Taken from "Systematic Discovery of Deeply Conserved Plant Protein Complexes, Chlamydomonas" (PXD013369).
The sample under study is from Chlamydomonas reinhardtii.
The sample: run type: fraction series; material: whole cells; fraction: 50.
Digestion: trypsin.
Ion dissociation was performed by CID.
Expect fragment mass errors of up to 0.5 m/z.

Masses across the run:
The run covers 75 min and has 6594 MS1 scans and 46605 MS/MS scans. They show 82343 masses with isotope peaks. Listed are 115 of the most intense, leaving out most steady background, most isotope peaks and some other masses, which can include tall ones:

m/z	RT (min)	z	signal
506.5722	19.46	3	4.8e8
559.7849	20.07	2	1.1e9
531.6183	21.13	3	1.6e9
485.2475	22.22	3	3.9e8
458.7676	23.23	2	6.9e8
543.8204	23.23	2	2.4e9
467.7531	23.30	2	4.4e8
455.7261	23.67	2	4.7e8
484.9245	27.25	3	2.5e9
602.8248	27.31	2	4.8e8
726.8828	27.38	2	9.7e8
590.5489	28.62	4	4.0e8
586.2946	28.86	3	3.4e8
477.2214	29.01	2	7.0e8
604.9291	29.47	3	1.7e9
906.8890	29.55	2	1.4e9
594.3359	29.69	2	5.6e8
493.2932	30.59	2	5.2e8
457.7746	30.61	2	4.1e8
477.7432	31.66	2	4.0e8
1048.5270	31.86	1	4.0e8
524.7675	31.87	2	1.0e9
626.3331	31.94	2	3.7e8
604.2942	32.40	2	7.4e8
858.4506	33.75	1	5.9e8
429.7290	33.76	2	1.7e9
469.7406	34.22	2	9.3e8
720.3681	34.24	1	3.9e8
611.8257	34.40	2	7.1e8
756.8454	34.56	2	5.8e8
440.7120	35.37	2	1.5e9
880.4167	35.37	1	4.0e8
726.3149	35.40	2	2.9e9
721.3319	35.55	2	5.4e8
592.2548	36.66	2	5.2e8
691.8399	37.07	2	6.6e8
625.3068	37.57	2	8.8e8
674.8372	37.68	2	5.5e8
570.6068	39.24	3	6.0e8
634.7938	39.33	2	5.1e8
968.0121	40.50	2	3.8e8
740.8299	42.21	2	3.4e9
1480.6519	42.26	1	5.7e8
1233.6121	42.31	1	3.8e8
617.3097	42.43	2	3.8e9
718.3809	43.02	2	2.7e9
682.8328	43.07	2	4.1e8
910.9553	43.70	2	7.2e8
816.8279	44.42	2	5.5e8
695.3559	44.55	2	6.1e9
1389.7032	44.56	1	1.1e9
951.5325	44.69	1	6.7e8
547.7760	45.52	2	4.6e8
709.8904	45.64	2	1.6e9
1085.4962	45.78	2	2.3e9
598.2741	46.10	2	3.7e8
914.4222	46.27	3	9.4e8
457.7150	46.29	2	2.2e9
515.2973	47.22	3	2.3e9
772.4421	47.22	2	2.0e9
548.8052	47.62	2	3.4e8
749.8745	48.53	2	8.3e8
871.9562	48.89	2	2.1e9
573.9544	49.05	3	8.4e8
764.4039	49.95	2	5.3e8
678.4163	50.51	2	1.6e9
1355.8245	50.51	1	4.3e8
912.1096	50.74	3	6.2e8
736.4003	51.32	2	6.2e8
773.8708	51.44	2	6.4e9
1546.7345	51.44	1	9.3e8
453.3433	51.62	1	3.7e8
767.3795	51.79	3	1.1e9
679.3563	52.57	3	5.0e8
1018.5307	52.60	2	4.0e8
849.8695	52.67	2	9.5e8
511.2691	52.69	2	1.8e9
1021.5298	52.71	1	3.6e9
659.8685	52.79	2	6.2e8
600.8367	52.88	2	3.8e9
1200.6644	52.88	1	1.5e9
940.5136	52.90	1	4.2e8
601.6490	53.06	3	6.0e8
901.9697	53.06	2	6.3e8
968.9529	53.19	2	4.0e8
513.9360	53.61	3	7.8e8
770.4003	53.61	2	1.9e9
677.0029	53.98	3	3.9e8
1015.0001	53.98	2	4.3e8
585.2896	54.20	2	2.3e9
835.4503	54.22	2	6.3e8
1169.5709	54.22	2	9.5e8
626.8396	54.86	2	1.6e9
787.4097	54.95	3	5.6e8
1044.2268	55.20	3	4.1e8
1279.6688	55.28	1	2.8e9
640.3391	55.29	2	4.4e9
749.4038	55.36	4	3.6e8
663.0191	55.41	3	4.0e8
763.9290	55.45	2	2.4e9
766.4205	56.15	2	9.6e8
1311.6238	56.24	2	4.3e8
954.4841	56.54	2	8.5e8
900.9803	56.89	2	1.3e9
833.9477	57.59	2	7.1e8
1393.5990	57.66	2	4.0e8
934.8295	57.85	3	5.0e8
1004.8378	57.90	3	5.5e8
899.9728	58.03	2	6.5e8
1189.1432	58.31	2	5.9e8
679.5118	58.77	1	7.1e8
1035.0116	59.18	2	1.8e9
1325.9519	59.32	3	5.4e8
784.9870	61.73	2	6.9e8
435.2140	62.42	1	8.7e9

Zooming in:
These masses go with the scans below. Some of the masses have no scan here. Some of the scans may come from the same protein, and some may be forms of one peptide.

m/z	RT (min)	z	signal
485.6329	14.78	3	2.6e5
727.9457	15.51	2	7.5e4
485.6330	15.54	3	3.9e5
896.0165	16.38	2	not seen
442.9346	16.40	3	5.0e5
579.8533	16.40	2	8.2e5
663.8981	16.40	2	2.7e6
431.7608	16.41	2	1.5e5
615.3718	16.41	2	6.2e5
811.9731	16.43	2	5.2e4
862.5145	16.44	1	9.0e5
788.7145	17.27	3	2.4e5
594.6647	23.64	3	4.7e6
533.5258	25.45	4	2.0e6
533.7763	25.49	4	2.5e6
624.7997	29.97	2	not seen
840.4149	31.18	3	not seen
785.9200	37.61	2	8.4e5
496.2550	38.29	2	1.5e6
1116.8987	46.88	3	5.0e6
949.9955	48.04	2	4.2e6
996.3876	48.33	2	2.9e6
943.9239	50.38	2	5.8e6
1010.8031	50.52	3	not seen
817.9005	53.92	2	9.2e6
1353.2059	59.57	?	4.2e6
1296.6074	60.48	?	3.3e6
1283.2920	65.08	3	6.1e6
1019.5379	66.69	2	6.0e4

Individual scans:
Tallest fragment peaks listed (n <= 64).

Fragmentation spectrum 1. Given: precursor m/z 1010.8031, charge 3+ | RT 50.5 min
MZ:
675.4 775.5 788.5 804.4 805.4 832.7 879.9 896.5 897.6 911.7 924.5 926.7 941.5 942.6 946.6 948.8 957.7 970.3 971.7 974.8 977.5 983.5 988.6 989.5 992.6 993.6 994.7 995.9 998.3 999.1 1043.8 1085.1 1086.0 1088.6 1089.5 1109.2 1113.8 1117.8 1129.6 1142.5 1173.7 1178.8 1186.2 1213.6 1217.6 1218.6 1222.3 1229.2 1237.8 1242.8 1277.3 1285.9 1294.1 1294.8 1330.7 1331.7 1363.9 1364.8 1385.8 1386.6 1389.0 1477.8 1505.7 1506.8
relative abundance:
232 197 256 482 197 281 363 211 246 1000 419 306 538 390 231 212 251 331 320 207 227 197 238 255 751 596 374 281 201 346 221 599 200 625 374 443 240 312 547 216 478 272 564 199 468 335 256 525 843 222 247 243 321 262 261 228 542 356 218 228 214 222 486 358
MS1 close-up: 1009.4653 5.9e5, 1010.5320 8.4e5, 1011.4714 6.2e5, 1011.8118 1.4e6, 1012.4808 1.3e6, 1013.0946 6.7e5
Peak identities: y5 at 675.4, y6 at 804.4, y7 at 941.5, y8 at 1088.6, y9 at 1217.6, y10 at 1330.7, y11 at 1477.8, y13^2+ at 832.7, y15^2+ at 946.6, y18^2+ at 1117.8, y19^2+ at 1186.2, y21^2+ at 1285.9, y23^2+ at 1385.8, b17^2+ at 971.7, b19^2+ at 1113.8, b21^2+ at 1242.8, b23^2+ at 1363.9, y23^3+ or y7-NH3 at 924.5, y6 M+1 at 805.4, y7 M+1 at 942.6, y8 M+1 at 1089.5, y9 M+1 at 1218.6, y10 M+1 at 1331.7
Proposed sequence: C[+57.0215]VAEQAHVDKLDDAFLEFHEELEER via the M+1 peak
P(correct): 98%
Competing matches: none in contention
Source protein: Uncharacterized protein (CHLRE_13g580550v5, A8HTU8)

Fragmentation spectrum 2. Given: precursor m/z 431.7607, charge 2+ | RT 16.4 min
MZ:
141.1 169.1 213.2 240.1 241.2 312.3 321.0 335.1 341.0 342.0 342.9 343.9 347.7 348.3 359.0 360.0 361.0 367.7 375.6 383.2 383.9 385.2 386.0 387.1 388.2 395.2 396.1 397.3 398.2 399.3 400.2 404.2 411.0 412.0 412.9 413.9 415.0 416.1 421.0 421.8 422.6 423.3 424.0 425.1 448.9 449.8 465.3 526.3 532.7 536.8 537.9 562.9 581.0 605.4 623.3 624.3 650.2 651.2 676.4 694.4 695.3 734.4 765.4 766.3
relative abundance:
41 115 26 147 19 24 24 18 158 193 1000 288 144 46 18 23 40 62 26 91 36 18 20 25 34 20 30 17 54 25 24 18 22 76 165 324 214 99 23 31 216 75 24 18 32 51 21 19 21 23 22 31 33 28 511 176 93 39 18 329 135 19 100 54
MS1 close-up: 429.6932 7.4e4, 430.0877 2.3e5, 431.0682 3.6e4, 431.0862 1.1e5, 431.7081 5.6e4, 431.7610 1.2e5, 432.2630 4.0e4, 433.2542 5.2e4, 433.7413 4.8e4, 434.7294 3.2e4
Peak identities: y4 at 398.2, y6 at 623.3, y7 at 694.4, y7^2+ at 347.7, y8 at 765.4, y8^2+ at 383.2, b2 at 169.1, b3 at 240.1, b5 at 465.3, a2 at 141.1, p-H2O^2+ at 422.6, y6 M+1 at 624.3, y7 M+1 at 695.3, y8 M+1 at 766.3
Proposed sequence: PAAPKPGPK
P(correct): 99%
Competing matches: none in contention
Source protein: Uncharacterized protein (CHLRE_06g285401v5, A0A2K3DPX1)

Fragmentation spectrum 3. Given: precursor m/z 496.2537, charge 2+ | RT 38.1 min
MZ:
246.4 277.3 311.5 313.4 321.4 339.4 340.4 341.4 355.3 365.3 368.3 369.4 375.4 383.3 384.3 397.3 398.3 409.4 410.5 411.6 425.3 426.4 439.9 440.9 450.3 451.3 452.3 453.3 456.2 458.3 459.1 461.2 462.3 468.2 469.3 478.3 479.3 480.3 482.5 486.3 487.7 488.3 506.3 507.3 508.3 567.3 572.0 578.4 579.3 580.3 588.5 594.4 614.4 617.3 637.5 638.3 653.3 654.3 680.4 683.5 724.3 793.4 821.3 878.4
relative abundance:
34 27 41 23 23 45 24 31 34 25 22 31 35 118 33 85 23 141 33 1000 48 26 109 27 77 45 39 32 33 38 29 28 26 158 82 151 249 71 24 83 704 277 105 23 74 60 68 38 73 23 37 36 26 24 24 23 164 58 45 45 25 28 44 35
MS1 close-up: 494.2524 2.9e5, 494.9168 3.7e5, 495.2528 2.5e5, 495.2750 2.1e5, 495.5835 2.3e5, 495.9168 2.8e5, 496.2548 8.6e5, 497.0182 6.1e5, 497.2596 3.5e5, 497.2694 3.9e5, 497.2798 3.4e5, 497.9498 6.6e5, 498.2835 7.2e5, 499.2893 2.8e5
Peak identities: y3 at 375.4, y4 at 506.3, y5 at 653.3, y6 at 724.3, y7^2+ at 411.6, y8 at 878.4, y8^2+ at 439.9, b4 at 339.4, b5 at 486.3, b6 at 617.3, b5-H2O at 468.2, p-H2O^2+ at 487.7, y4 M+1 at 507.3, y5 M+1 at 654.3
Proposed sequence: LGPAFMEAR
P(correct): 99%
Competing matches: none in contention
Source protein: Uncharacterized protein (CHLRE_13g580550v5, A8HTU8)

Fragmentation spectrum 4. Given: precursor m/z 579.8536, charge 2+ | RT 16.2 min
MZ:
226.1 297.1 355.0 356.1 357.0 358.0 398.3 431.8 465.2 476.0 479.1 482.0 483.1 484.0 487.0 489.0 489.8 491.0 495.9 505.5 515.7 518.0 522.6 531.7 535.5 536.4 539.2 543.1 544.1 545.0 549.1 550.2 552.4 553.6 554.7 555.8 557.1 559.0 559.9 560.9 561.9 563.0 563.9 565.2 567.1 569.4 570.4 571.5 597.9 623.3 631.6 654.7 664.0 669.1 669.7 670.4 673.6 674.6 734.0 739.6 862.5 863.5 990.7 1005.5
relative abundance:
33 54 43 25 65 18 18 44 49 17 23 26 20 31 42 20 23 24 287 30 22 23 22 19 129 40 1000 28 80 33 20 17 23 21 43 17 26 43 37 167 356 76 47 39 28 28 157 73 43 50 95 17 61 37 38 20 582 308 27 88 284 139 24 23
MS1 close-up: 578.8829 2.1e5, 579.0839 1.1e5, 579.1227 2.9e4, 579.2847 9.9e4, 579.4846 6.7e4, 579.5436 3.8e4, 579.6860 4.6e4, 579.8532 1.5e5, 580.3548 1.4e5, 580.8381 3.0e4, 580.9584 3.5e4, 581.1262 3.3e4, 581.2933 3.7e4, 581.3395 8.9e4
Compared with scan 2, the neutral mass is about 296.19 Da heavier. Shared peaks include that scan's y4 and y6. Shifted by that mass, divided by the ion's charge: that scan's b2 to 465.2 (b5 here), y7 to 990.7 (y10 here), y7^2+ to 495.9 (y10^2+ here).
Peak identities: y4 at 398.3, y6 at 623.3, y9 at 862.5, y10 at 990.7, y10^2+ at 495.9, y11^2+ at 544.1, b3 at 297.1, b5 at 465.2, y2-H2O at 226.1, y9 M+1 at 863.5
Proposed sequence: APKPAAPKPGPK
P(correct): 99%
Competing matches: none in contention
Source protein: Uncharacterized protein (CHLRE_06g285401v5, A0A2K3DPX1)

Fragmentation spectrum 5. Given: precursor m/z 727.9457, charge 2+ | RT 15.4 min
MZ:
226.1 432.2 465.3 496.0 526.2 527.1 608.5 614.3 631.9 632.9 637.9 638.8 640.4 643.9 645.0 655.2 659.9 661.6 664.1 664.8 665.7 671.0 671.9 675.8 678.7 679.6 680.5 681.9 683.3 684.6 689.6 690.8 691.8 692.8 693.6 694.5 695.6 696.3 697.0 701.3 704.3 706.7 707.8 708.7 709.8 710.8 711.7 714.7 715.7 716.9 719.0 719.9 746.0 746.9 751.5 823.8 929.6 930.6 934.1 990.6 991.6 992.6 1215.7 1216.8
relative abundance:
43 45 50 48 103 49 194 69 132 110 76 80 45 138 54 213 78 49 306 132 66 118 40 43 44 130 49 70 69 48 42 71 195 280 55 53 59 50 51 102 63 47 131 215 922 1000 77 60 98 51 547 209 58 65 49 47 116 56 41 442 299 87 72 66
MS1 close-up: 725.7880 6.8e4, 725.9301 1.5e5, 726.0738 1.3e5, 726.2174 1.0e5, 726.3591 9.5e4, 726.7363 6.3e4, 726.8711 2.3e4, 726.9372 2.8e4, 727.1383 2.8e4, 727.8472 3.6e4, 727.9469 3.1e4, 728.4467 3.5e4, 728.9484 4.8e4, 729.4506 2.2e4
Relative to scan 2, this peptide measures about 592.37 Da heavier. Recurring here: scan 2's b5. Moved by the same mass, divided by the ion's charge: scan 2's y4 to 990.6 (y10 here), y6 to 1215.7 (y12 here), y7^2+ to 643.9 (y13^2+ here), y8^2+ to 679.6 (y14^2+ here).
Peak identities: y5 at 526.2, y7 at 751.5, y10 at 990.6, y12 at 1215.7, y12^2+ at 608.5, y13^2+ at 643.9, y14^2+ at 679.6, b5 at 465.3, b8 at 704.3, b10 at 929.6, p-H2O^2+ at 719.0, b10 M+1 at 930.6, y10 M+1 at 991.6, y12 M+1 at 1216.8
Proposed sequence: PAAPKPAAPKPGPKK
P(correct): 99%
Competing matches: none in contention
Source protein: Uncharacterized protein (CHLRE_06g285401v5, A0A2K3DPX1)

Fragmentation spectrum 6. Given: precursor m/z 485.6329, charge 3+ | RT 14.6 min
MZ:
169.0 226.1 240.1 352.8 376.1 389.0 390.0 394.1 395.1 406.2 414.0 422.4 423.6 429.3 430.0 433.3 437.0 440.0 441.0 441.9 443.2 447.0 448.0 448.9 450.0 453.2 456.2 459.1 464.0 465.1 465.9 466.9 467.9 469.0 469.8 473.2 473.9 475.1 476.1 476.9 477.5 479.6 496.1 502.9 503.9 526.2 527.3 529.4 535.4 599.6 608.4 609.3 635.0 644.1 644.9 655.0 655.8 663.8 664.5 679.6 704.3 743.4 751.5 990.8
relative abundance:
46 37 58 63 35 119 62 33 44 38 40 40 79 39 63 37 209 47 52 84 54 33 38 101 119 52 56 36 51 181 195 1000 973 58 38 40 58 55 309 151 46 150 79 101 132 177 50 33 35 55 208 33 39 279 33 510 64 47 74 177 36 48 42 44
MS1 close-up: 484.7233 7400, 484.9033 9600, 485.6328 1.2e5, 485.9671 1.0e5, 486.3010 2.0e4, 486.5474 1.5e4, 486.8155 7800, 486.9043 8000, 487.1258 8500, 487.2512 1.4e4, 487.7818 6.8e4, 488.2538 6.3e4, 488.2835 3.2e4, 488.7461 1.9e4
The same neutral mass as scan 5, at another charge. Recurring here: scan 5's b8, y5, y7, y12^2+, y13^2+ and y14^2+.
Peak identities: y4 at 429.3, y5 at 526.2, y7 at 751.5, y12^2+ at 608.4, y13^2+ at 644.1, y14^2+ at 679.6, b3 at 240.1, b8 at 704.3, b8^2+ at 352.8, b14^2+ at 655.0, b14^3+ at 437.0, b5 or b10^2+ at 465.1, p-H2O^3+ at 479.6, y5 M+1 at 527.3
Proposed sequence: PAAPKPAAPKPGPKK
P(correct): 99%
Competing matches: none in contention
Source protein: Uncharacterized protein (CHLRE_06g285401v5, A0A2K3DPX1)

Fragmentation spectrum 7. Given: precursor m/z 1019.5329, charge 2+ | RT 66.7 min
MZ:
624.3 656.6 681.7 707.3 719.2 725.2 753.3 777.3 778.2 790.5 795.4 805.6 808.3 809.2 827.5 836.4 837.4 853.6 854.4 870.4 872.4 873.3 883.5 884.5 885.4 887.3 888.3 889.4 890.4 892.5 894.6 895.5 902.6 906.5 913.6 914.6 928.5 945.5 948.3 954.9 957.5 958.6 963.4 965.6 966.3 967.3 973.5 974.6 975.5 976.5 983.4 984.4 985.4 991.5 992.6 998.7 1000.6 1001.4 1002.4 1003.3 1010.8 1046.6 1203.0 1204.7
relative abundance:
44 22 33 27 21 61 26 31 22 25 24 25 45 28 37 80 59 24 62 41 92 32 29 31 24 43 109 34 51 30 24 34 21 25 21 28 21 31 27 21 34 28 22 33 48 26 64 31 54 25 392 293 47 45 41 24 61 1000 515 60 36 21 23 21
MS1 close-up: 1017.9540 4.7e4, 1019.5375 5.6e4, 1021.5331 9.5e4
Peak identities: no ion series assigned
Proposed sequence: unassigned

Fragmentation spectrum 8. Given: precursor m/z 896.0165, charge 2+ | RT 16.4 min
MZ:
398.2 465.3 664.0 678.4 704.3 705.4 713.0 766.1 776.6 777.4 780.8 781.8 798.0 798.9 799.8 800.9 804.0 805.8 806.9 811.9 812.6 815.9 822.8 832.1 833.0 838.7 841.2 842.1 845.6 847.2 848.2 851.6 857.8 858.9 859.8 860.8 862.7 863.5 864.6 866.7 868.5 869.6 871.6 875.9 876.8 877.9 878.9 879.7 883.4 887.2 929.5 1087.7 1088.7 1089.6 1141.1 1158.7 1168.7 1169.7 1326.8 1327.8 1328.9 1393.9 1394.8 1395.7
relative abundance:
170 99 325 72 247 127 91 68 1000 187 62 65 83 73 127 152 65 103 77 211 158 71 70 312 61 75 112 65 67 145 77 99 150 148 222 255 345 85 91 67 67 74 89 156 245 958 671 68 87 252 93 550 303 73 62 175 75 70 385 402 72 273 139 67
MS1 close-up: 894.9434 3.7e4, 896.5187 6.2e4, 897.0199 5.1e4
Relative to scan 4, this peptide measures about 632.33 Da heavier. Shared peaks include that scan's y4 and y9. Shifted by that mass, divided by the ion's charge: that scan's b3 to 929.5 (b10 here), y10^2+ to 811.9 (y17^2+ here).
Peak identities: y4 at 398.2, y9 at 862.7, y11 at 1087.7, y12 at 1158.7, y14 at 1326.8, y14^2+ at 664.0, y16^2+ at 776.6, y17^2+ at 811.9, b5 at 465.3, b8 at 704.3, b10 at 929.5, b13 at 1168.7, b15 at 1393.9, y9-NH3 at 845.6, p-H2O^2+ at 887.2, b8 M+1 at 705.4, y9 M+1 at 863.5, y11 M+1 at 1088.7, y14 M+1 at 1327.8, b15 M+1 at 1394.8
Proposed sequence: PAAPQPAAPKPAAPKPGPK
P(correct): 99%
Competing matches: none in contention
Source protein: Uncharacterized protein (CHLRE_06g285401v5, A0A2K3DPX1)

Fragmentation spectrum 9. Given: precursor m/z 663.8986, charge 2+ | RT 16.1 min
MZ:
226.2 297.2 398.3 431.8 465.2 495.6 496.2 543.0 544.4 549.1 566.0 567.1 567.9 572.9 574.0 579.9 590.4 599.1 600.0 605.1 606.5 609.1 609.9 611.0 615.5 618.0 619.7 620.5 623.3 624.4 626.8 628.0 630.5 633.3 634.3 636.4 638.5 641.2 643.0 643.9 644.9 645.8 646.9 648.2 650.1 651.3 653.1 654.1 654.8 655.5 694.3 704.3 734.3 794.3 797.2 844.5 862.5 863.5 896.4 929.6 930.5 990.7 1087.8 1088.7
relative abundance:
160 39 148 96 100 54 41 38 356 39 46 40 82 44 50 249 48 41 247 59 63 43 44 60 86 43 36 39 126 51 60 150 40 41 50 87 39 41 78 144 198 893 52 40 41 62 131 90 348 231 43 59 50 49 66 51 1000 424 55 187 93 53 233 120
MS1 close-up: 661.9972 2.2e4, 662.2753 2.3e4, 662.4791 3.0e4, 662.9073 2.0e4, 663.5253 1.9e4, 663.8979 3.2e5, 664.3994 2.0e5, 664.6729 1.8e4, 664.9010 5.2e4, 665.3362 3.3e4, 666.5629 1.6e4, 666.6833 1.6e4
Compared with scan 5, the neutral mass is about 128.09 Da lighter. Recurring here: that scan's b5, b8 and b10. Shifted by that mass, divided by the ion's charge: scan 5's y5 to 398.3 (y4 here), y7 to 623.3 (y6 here), y10 to 862.5 (y9 here), y12 to 1087.8 (y11 here), y13^2+ to 579.9 (y12^2+ here).
Peak identities: y4 at 398.3, y6 at 623.3, y7 at 694.3, y9 at 862.5, y9^2+ at 431.8, y10 at 990.7, y11 at 1087.8, y12^2+ at 579.9, y13^2+ at 615.5, b5 at 465.2, b7 at 633.3, b8 at 704.3, b10 at 929.6, y2-H2O at 226.2, y9-H2O at 844.5, y11^2+ or b6-H2O at 544.4, p-H2O^2+ at 654.8, y6 M+1 at 624.4, y9 M+1 at 863.5, b10 M+1 at 930.5, y11 M+1 at 1088.7
Proposed sequence: PAAPKPAAPKPGPK
P(correct): 99%
Competing matches: none in contention
Source protein: Uncharacterized protein (CHLRE_06g285401v5, A0A2K3DPX1)

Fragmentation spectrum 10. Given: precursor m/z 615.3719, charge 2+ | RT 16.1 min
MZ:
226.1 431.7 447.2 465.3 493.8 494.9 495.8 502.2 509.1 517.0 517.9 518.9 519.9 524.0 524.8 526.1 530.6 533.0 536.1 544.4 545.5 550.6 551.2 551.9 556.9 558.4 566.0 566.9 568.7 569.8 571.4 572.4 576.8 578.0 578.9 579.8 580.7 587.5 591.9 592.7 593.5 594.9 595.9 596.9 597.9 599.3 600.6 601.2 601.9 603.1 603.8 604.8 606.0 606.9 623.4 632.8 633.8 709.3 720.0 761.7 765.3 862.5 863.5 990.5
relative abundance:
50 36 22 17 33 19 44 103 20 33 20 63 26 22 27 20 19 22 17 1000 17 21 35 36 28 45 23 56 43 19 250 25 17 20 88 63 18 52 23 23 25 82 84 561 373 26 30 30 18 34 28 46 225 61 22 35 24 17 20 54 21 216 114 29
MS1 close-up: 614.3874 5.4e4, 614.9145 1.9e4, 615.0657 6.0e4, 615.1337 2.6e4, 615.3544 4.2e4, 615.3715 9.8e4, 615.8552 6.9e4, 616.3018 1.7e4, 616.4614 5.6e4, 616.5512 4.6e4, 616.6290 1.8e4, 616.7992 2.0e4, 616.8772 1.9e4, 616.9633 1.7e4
Compared with scan 4, this peptide measures about 71.04 Da heavier. The two peak together, so the shorter may have broken off the longer in the ion source. Recurring here: that scan's y6, y9, y10 and y11^2+.
Peak identities: y6 at 623.4, y9 at 862.5, y10 at 990.5, y11^2+ at 544.4, y2-H2O at 226.1, b5-H2O at 447.2, y9 M+1 at 863.5
Proposed sequence: AAPKPAAPKPGPK
P(correct): 99%
Competing matches: none in contention
Source protein: Uncharacterized protein (CHLRE_06g285401v5, A0A2K3DPX1)

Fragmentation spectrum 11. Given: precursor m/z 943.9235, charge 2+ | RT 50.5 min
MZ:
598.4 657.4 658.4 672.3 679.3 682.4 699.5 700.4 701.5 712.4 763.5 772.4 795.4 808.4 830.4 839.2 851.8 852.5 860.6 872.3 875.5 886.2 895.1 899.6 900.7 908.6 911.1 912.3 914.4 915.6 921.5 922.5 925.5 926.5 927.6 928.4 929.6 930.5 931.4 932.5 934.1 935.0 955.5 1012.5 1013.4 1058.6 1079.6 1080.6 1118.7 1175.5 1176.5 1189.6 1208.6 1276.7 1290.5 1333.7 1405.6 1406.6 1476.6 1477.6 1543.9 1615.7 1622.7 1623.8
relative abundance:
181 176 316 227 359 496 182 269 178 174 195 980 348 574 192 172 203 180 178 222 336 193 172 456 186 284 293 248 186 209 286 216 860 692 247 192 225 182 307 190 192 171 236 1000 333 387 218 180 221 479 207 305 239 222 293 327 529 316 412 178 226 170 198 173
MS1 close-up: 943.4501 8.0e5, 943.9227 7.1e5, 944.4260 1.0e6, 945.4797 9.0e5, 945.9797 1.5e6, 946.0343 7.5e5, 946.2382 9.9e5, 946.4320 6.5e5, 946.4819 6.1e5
Peak identities: y5 at 679.3, y6 at 808.4, y7 at 955.5, y8 at 1012.5, y9 at 1175.5, y10 at 1290.5, y11 at 1405.6, y12 at 1476.6, y13^2+ at 795.4, b7 at 712.4, b8 at 875.5, b10 at 1079.6, b11 at 1208.6, b14 at 1615.7, b9-H2O at 914.4, y8 M+1 at 1013.4, b10 M+1 at 1080.6, y9 M+1 at 1176.5, y11 M+1 at 1406.6, y12 M+1 at 1477.6
Proposed sequence: IAILADDYGFEC[+57.0215]SC[+57.0215]PR
P(correct): 99%
Competing matches: none in contention
Source protein: Uncharacterized protein (CHLRE_13g580550v5, A8HTU8)

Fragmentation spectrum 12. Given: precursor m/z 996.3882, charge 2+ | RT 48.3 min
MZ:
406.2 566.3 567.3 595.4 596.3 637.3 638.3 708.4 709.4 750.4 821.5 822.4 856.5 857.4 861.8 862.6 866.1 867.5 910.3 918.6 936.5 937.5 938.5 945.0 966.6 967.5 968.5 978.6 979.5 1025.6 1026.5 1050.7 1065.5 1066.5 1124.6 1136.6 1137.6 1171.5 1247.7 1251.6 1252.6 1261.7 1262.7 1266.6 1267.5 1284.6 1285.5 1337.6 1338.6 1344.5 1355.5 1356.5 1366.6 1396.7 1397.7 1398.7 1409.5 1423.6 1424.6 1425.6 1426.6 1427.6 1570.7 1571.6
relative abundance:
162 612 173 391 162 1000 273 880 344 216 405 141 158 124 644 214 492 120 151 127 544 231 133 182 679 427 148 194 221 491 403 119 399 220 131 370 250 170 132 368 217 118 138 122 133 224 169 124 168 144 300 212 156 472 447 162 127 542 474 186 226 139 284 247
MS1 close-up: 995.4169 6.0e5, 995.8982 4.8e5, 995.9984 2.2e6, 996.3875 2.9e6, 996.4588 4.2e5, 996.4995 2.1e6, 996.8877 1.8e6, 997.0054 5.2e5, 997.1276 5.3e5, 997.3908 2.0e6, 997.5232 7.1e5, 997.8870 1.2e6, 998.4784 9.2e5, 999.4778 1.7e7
Peak identities: y3 at 406.2, y4 at 566.3, y5 at 637.3, y6 at 708.4, y7 at 821.5, y8 at 936.5, y9 at 1065.5, y10 at 1136.6, y11 at 1251.6, y12 at 1366.6, y13 at 1423.6, y14 at 1570.7, y15^2+ at 866.1, b7 at 856.5, b10 at 1171.5, b11 at 1284.6, b12 at 1355.5, b13 at 1426.6, b8-NH3 at 910.3, b11-H2O at 1266.6, b11-NH3 at 1267.5, b12-H2O at 1337.6, b12-NH3 at 1338.6, b13-NH3 at 1409.5, y4 M+1 at 567.3, y5 M+1 at 638.3, y6 M+1 at 709.4, y7 M+1 at 822.4, y8 M+1 at 937.5, y9 M+1 at 1066.5, y10 M+1 at 1137.6, y11 M+1 at 1252.6, b11 M+1 at 1285.5, b12 M+1 at 1356.5, y13 M+1 at 1424.6, b13 M+1 at 1427.6, y14 M+1 at 1571.6
Proposed sequence: FNC[+57.0215]FGDDAEDLAAC[+57.0215]AC[+57.0215]R
P(correct): 99%
Competing matches: none in contention
Source protein: Uncharacterized protein (CHLRE_13g580550v5, A8HTU8)

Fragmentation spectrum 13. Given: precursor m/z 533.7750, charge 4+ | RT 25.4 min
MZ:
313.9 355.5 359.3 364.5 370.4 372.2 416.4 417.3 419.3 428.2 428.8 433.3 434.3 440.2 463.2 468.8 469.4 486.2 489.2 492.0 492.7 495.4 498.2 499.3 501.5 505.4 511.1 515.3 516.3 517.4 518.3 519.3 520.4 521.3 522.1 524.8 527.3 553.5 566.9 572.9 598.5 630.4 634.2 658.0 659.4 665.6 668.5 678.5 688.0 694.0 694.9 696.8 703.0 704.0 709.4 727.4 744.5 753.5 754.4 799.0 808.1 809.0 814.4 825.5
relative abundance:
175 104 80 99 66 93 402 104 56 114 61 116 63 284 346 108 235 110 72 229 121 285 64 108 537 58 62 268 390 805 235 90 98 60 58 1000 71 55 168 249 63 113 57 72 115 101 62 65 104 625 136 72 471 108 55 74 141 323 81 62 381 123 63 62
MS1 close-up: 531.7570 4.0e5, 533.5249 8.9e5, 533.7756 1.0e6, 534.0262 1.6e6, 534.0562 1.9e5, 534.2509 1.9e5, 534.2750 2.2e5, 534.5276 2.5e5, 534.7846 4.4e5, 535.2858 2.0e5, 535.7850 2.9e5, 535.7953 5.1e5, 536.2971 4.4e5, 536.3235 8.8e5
Peak identities: y3 at 359.3, y4 at 416.4, y5 at 517.4, y6 at 630.4, y7 at 727.4, y7^2+ at 364.5, y8 at 814.4, y14^2+ at 696.8, y15^2+ at 753.5, y19^3+ at 665.6, b4 at 527.3, b5^2+ at 313.9, b9^2+ at 524.8, b12^2+ at 659.4, b13^2+ at 703.0, b14^3+ at 501.5, b15^2+ at 808.1, y7-H2O at 709.4, b3-H2O at 372.2, b13-H2O^2+ at 694.0, y5-H2O or a4 at 499.3, y4 M+1 at 417.3, y5 M+1 at 518.3
Proposed sequence: HHDHVLATHGPDSPLTGLAR via the M+1 peak
P(correct): 99%
Competing matches: none in contention
Source protein: Uncharacterized protein (CHLRE_13g580550v5, A8HTU8)

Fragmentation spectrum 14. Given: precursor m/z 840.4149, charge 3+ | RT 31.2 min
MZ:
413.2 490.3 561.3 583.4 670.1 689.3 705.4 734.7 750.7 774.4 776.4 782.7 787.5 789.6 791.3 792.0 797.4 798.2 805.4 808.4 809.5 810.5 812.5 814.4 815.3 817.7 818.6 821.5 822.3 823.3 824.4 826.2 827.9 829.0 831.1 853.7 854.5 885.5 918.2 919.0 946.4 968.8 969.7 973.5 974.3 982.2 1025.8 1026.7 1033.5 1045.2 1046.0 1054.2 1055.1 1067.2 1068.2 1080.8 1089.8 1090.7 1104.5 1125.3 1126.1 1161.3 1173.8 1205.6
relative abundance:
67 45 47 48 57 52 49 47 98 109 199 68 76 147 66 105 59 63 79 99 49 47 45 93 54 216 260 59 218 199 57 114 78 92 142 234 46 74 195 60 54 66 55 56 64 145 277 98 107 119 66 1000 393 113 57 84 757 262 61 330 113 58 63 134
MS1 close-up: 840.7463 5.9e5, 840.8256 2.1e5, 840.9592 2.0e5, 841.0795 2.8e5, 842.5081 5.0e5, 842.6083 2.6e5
Peak identities: y14^2+ at 705.4, y16^2+ at 789.6, y17^2+ at 817.7, y18^2+ at 853.7, y19^2+ at 918.2, y20^2+ at 982.2, y21^2+ at 1025.8, y22^2+ at 1054.2, y23^2+ at 1089.8, y24^2+ at 1125.3, y24^3+ at 750.7, y25^3+ at 774.4, b6 at 413.2, b10 at 814.4, b11 at 885.5, y22-H2O^2+ at 1045.2, b10-NH3 at 797.4, b10 M+1 at 815.3
Proposed sequence: GAAAAAGSQEAGPAAGGEGGELPVPDRR
P(correct): 90%
Competing matches: none in contention
Source protein: Uncharacterized protein (CHLRE_13g580550v5, A8HTU8)

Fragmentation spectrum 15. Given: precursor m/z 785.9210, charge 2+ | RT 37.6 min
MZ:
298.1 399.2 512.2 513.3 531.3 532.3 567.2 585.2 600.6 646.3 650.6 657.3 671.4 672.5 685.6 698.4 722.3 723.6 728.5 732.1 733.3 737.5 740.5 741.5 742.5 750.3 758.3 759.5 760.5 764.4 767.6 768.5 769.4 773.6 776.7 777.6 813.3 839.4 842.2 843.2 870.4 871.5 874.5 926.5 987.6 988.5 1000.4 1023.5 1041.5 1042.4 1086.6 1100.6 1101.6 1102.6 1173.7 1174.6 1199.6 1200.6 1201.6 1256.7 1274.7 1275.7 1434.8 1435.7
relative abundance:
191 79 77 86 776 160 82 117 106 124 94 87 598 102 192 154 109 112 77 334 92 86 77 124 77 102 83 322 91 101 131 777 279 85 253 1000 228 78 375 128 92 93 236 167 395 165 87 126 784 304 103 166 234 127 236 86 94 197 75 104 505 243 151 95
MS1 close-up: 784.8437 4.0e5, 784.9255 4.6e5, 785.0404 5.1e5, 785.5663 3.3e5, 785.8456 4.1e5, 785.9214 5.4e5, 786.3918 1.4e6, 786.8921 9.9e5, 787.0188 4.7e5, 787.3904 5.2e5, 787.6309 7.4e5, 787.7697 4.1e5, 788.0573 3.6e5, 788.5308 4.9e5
Peak identities: y8 at 870.4, y10 at 1100.6, y11 at 1199.6, y11^2+ at 600.6, y13^2+ at 685.6, b13-H2O at 1274.7, p-H2O^2+ at 776.7, b13-H2O M+1 at 1275.7
Proposed sequence: AEAVVTEHVLTAAMK via the M+1 peak
P(correct): 40%
Competing matches: none in contention
Source protein: AP-1 complex subunit gamma (CHLRE_16g676650v5, A0A2K3CVC5), if the peptide is right

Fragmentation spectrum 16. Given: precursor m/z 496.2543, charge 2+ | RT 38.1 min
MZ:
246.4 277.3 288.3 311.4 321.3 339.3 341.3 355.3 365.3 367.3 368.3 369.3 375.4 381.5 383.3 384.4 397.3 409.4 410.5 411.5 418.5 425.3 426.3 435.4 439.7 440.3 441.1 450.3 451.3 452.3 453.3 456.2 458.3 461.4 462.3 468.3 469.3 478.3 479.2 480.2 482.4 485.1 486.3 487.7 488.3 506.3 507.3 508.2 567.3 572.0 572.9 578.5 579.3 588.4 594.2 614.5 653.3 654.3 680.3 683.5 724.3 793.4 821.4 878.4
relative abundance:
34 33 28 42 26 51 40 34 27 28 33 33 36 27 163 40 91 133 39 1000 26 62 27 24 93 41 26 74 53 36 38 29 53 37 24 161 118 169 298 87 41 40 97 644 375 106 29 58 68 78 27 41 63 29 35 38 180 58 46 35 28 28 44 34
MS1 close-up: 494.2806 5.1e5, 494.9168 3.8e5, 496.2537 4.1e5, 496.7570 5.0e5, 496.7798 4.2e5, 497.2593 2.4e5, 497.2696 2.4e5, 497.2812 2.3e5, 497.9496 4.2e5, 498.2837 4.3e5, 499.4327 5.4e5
Same precursor as scan 3 and at about the same time. Shared peaks include that scan's b4, b5, y4, y5, y6, y7^2+, y8 and y8^2+.
Peak identities: y4 at 506.3, y5 at 653.3, y6 at 724.3, y7 at 821.4, y7^2+ at 411.5, y8 at 878.4, y8^2+ at 439.7, b4 at 339.3, b5 at 486.3, b5-H2O at 468.3, p-H2O^2+ at 487.7, y4 M+1 at 507.3, y5 M+1 at 654.3
Proposed sequence: LGPAFMEAR
P(correct): 99%
Competing matches: none in contention
Source protein: Uncharacterized protein (CHLRE_13g580550v5, A8HTU8)

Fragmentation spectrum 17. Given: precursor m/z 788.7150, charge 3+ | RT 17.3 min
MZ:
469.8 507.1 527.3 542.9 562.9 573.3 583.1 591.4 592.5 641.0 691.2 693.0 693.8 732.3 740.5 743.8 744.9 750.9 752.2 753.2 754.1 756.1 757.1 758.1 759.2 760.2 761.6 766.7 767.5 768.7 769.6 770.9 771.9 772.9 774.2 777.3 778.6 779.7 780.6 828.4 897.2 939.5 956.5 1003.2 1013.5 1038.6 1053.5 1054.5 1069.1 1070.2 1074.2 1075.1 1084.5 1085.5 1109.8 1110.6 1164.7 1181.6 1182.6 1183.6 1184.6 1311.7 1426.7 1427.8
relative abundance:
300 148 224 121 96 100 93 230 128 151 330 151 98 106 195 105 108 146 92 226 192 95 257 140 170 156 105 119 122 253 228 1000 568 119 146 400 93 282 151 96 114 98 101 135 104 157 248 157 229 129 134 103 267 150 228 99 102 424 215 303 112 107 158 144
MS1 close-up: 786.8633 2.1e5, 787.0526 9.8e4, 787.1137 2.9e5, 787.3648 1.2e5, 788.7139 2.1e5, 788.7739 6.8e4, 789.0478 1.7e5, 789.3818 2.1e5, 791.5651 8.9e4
Peak identities: y9 at 939.5, b15 at 1181.6, b15^2+ at 591.4
Proposed sequence: GAAAAAGSQEAGPAAGGEGGELPVPDR via the M+1 peak
P(correct): 30%
Competing matches: none in contention
Source protein: Uncharacterized protein (CHLRE_13g580550v5, A8HTU8), if the peptide is right

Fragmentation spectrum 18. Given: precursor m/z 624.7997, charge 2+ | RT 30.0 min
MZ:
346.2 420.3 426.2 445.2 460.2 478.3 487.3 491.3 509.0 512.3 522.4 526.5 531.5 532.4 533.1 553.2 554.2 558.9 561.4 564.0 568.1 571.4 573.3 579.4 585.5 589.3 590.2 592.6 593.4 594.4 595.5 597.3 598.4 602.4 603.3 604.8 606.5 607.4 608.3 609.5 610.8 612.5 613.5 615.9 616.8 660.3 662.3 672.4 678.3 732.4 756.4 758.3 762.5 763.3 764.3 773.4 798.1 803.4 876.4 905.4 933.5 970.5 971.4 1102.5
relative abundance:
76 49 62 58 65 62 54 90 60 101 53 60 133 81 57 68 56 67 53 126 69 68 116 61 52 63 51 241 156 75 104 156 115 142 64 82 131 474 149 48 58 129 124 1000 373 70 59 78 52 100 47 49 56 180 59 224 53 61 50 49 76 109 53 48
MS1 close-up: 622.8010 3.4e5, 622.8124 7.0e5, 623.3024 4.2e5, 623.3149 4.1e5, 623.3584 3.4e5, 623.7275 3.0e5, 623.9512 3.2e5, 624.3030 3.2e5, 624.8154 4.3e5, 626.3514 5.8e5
Peak identities: y3 at 420.3, y4 at 491.3, y6 at 732.4, y7 at 803.4, b8 at 758.3, b11 at 1102.5, y5-NH3 or a7 at 602.4, p-H2O^2+ at 615.9
Proposed sequence: GEDGSALQAC[+57.0215]LK
P(correct): 70%
Competing matches: none in contention
Source protein: Uncharacterized protein (CHLRE_13g580550v5, A8HTU8), if the peptide is right

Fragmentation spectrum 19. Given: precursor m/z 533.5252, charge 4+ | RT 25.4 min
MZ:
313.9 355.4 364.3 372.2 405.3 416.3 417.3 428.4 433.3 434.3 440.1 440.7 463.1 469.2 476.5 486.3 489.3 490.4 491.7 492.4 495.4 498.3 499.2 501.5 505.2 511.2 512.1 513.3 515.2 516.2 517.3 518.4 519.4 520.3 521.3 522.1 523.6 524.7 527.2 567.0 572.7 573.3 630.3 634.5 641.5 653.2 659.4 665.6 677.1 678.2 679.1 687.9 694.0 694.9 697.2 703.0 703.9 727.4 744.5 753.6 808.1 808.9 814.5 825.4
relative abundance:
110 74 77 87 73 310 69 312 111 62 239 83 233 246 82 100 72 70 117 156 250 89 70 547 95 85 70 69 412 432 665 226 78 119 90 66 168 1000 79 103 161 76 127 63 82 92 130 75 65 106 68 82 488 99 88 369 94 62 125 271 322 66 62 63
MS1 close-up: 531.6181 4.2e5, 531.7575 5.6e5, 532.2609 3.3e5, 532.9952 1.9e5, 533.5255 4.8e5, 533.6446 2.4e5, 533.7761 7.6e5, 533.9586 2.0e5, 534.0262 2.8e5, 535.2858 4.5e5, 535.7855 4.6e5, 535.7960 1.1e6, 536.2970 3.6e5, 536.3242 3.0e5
Peak identities: y4 at 416.3, y5 at 517.3, y6 at 630.3, y7 at 727.4, y7^2+ at 364.3, y8 at 814.5, y14^2+ at 697.2, y15^2+ at 753.6, b4 at 527.2, b5^2+ at 313.9, b9^2+ at 524.7, b12^2+ at 659.4, b13^2+ at 703.0, b14^3+ at 501.5, b15^2+ at 808.1, b3-H2O at 372.2, b13-H2O^2+ at 694.0, y4 M+1 at 417.3, y5 M+1 at 518.4
Proposed sequence: HHDHVLATHGPDSPLTGLAR
P(correct): 99%
Competing matches: none in contention
Source protein: Uncharacterized protein (CHLRE_13g580550v5, A8HTU8)

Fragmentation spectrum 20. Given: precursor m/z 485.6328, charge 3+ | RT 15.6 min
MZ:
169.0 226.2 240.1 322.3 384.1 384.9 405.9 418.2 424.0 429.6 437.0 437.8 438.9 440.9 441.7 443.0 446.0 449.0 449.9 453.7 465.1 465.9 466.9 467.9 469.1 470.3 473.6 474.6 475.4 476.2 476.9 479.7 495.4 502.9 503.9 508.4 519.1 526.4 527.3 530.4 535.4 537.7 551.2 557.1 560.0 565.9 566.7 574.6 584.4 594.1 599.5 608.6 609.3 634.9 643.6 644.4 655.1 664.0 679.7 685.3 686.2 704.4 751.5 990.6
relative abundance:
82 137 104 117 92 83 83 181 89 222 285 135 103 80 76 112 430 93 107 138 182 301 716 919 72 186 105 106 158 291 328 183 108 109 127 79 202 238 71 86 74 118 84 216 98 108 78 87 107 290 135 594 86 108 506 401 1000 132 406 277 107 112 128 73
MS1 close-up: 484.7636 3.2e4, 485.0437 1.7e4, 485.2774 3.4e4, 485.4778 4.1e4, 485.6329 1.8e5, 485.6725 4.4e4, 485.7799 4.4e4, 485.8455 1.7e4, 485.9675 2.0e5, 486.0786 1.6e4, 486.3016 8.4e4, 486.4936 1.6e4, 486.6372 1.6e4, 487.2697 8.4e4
The same neutral mass as scan 5, in a different charge state and at about the same time. Shared peaks include that scan's b8, y5, y7, y10, y12^2+ and y14^2+.
Peak identities: y5 at 526.4, y7 at 751.5, y10 at 990.6, y11^2+ at 560.0, y12^2+ at 608.6, y14^2+ at 679.7, b2 at 169.0, b3 at 240.1, b8 at 704.4, b14^2+ at 655.1, y5-H2O at 508.4, b5 or b10^2+ at 465.1, p-H2O^3+ at 479.7, y5 M+1 at 527.3
Proposed sequence: PAAPKPAAPKPGPKK
P(correct): 99%
Competing matches: none in contention
Source protein: Uncharacterized protein (CHLRE_06g285401v5, A0A2K3DPX1)

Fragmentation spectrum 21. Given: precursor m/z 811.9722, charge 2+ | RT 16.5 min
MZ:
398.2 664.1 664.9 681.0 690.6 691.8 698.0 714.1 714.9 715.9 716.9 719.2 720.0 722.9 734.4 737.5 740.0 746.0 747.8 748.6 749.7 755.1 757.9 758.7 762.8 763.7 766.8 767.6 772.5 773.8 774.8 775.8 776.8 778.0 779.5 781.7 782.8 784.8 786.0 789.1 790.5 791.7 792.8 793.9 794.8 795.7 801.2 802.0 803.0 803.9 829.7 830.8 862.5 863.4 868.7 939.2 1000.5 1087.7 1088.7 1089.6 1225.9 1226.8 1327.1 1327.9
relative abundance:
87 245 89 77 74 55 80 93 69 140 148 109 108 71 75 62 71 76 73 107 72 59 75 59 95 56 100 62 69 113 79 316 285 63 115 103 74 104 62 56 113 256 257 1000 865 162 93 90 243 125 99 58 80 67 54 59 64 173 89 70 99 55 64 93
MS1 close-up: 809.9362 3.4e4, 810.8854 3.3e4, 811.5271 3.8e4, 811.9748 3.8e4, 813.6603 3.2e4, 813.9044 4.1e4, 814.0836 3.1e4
Compared with scan 8, this peptide measures about 168.09 Da lighter. The peaks in common include that scan's y4, y9, y11 and y14^2+. Moved by the same mass: that scan's b13 to 1000.5 (b11 here), b15 to 1225.9 (b13 here).
Peak identities: y4 at 398.2, y9 at 862.5, y11 at 1087.7, y14^2+ at 664.1, b11 at 1000.5, b13 at 1225.9, p-H2O^2+ at 803.0, y11 M+1 at 1088.7, b13 M+1 at 1226.8
Proposed sequence: APQPAAPKPAAPKPGPK
P(correct): 55%
Competing matches: none in contention
Source protein: Uncharacterized protein (CHLRE_06g285401v5, A0A2K3DPX1), if the peptide is right

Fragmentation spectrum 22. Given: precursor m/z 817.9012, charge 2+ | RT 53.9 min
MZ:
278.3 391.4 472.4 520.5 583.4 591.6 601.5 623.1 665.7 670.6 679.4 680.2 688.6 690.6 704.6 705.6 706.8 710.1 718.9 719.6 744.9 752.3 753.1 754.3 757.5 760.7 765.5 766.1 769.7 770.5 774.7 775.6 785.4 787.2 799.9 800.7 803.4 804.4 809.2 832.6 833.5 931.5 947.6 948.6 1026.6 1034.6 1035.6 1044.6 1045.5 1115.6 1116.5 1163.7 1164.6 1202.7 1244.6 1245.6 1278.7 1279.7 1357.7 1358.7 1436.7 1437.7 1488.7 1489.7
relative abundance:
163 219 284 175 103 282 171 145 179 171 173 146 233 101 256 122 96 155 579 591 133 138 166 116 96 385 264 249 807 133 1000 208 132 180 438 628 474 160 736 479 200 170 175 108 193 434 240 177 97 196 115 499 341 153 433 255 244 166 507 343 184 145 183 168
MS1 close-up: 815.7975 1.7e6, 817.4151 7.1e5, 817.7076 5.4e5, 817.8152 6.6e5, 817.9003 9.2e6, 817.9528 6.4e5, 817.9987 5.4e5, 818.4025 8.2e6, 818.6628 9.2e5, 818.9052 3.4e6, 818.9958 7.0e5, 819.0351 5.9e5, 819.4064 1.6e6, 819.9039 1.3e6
Peak identities: no ion series assigned
Proposed sequence: none found

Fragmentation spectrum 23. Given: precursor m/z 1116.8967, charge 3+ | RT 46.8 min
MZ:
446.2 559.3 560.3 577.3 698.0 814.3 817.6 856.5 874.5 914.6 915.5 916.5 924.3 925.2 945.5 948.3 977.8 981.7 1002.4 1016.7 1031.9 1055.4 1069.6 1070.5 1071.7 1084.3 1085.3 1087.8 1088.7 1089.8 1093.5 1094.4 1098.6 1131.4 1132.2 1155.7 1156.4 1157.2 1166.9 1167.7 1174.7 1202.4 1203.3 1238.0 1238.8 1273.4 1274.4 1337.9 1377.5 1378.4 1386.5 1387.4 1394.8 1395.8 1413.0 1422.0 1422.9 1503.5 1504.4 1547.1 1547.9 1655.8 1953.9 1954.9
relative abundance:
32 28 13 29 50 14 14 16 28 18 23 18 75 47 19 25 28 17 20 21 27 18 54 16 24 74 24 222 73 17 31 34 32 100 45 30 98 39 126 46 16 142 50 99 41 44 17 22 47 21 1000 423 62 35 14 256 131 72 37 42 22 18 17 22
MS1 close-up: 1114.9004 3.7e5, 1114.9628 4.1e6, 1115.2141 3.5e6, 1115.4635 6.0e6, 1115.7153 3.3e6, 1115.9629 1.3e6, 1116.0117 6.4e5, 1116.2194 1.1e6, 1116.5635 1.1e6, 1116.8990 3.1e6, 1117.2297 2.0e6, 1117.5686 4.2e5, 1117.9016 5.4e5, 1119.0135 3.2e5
Peak identities: y11 at 1071.7, y14 at 1394.8, y14^2+ at 698.0, y19^2+ at 924.3, y22^2+ at 1087.8, y23^2+ at 1131.4, y24^2+ at 1166.9, y25^2+ at 1202.4, y26^2+ at 1238.0, y27^2+ at 1273.4, y28^2+ at 1337.9, y30^2+ at 1422.0, y30^3+ at 948.3, y31^2+ at 1503.5, y32^2+ at 1547.1, y32^3+ at 1031.9, b6 at 577.3, b9 at 874.5, b11 at 1016.7, b13 at 1174.7, b21 at 1953.9, b21^2+ at 977.8, b6-H2O at 559.3, b13-H2O at 1156.4, y29^2+ or b15 at 1386.5, b6-H2O M+1 at 560.3, y14 M+1 at 1395.8, b21 M+1 at 1954.9
Proposed sequence: AALSYAPEAAAASPDDGRPAAPPEPLLASTSAPSK via the M+1 peak
P(correct): 90%
Competing matches: none in contention
Source protein: Uncharacterized protein (CHLRE_13g580550v5, A8HTU8)

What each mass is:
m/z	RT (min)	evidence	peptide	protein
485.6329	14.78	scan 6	PAAPKPAAPKPGPKK	Uncharacterized protein (A0A2K3DPX1)
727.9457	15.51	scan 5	PAAPKPAAPKPGPKK	Uncharacterized protein (A0A2K3DPX1)
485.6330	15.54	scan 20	PAAPKPAAPKPGPKK	Uncharacterized protein (A0A2K3DPX1)
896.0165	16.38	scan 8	PAAPQPAAPKPAAPKPGPK	Uncharacterized protein (A0A2K3DPX1)
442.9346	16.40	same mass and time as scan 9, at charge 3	PAAPKPAAPKPGPK	Uncharacterized protein (A0A2K3DPX1)
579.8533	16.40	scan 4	APKPAAPKPGPK	Uncharacterized protein (A0A2K3DPX1)
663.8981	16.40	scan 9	PAAPKPAAPKPGPK	Uncharacterized protein (A0A2K3DPX1)
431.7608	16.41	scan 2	PAAPKPGPK	Uncharacterized protein (A0A2K3DPX1)
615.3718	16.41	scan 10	AAPKPAAPKPGPK	Uncharacterized protein (A0A2K3DPX1)
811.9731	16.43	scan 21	APQPAAPKPAAPKPGPK (uncertain)	Uncharacterized protein (A0A2K3DPX1), if the peptide is right
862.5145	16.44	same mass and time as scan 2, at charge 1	PAAPKPGPK	Uncharacterized protein (A0A2K3DPX1)
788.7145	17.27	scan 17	GAAAAAGSQEAGPAAGGEGGELPVPDR via the M+1 peak (only a guess)	Uncharacterized protein (A8HTU8), if the peptide is right
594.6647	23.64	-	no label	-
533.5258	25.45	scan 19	HHDHVLATHGPDSPLTGLAR	Uncharacterized protein (A8HTU8)
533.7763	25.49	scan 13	HHDHVLATHGPDSPLTGLAR via the M+1 peak	Uncharacterized protein (A8HTU8)
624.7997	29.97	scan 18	GEDGSALQAC[+57.0215]LK (uncertain)	Uncharacterized protein (A8HTU8), if the peptide is right
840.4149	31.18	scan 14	GAAAAAGSQEAGPAAGGEGGELPVPDRR	Uncharacterized protein (A8HTU8)
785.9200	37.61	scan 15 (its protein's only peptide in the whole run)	AEAVVTEHVLTAAMK via the M+1 peak (only a guess)	AP-1 complex subunit gamma (A0A2K3CVC5), if the peptide is right (rests on one peptide)
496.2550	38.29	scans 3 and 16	LGPAFMEAR	Uncharacterized protein (A8HTU8)
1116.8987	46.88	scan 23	AALSYAPEAAAASPDDGRPAAPPEPLLASTSAPSK via the M+1 peak	Uncharacterized protein (A8HTU8)
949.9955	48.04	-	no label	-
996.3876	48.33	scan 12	FNC[+57.0215]FGDDAEDLAAC[+57.0215]AC[+57.0215]R	Uncharacterized protein (A8HTU8)
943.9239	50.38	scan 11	IAILADDYGFEC[+57.0215]SC[+57.0215]PR	Uncharacterized protein (A8HTU8)
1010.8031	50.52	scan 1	C[+57.0215]VAEQAHVDKLDDAFLEFHEELEER via the M+1 peak	Uncharacterized protein (A8HTU8)
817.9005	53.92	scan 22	no label	-
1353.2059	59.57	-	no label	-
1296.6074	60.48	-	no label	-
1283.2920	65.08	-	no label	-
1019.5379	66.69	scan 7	no label	-

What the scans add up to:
- Scans 1, 3, 11, 12, 13, 14, 16, 19 and 23: 7 peptides of Uncharacterized protein (CHLRE_13g580550v5, A8HTU8). These scans cover residues 78-112, 144-171, 182-198, 263-312 and 402-421 of its 484 residues. Scans 17 and 18 may belong here too.
- Scans 2, 4, 5, 6, 8, 9, 10 and 20: 6 peptides of Uncharacterized protein (CHLRE_06g285401v5, A0A2K3DPX1). These scans cover residues 159-178 of its 178 residues. Scan 21 may belong here too.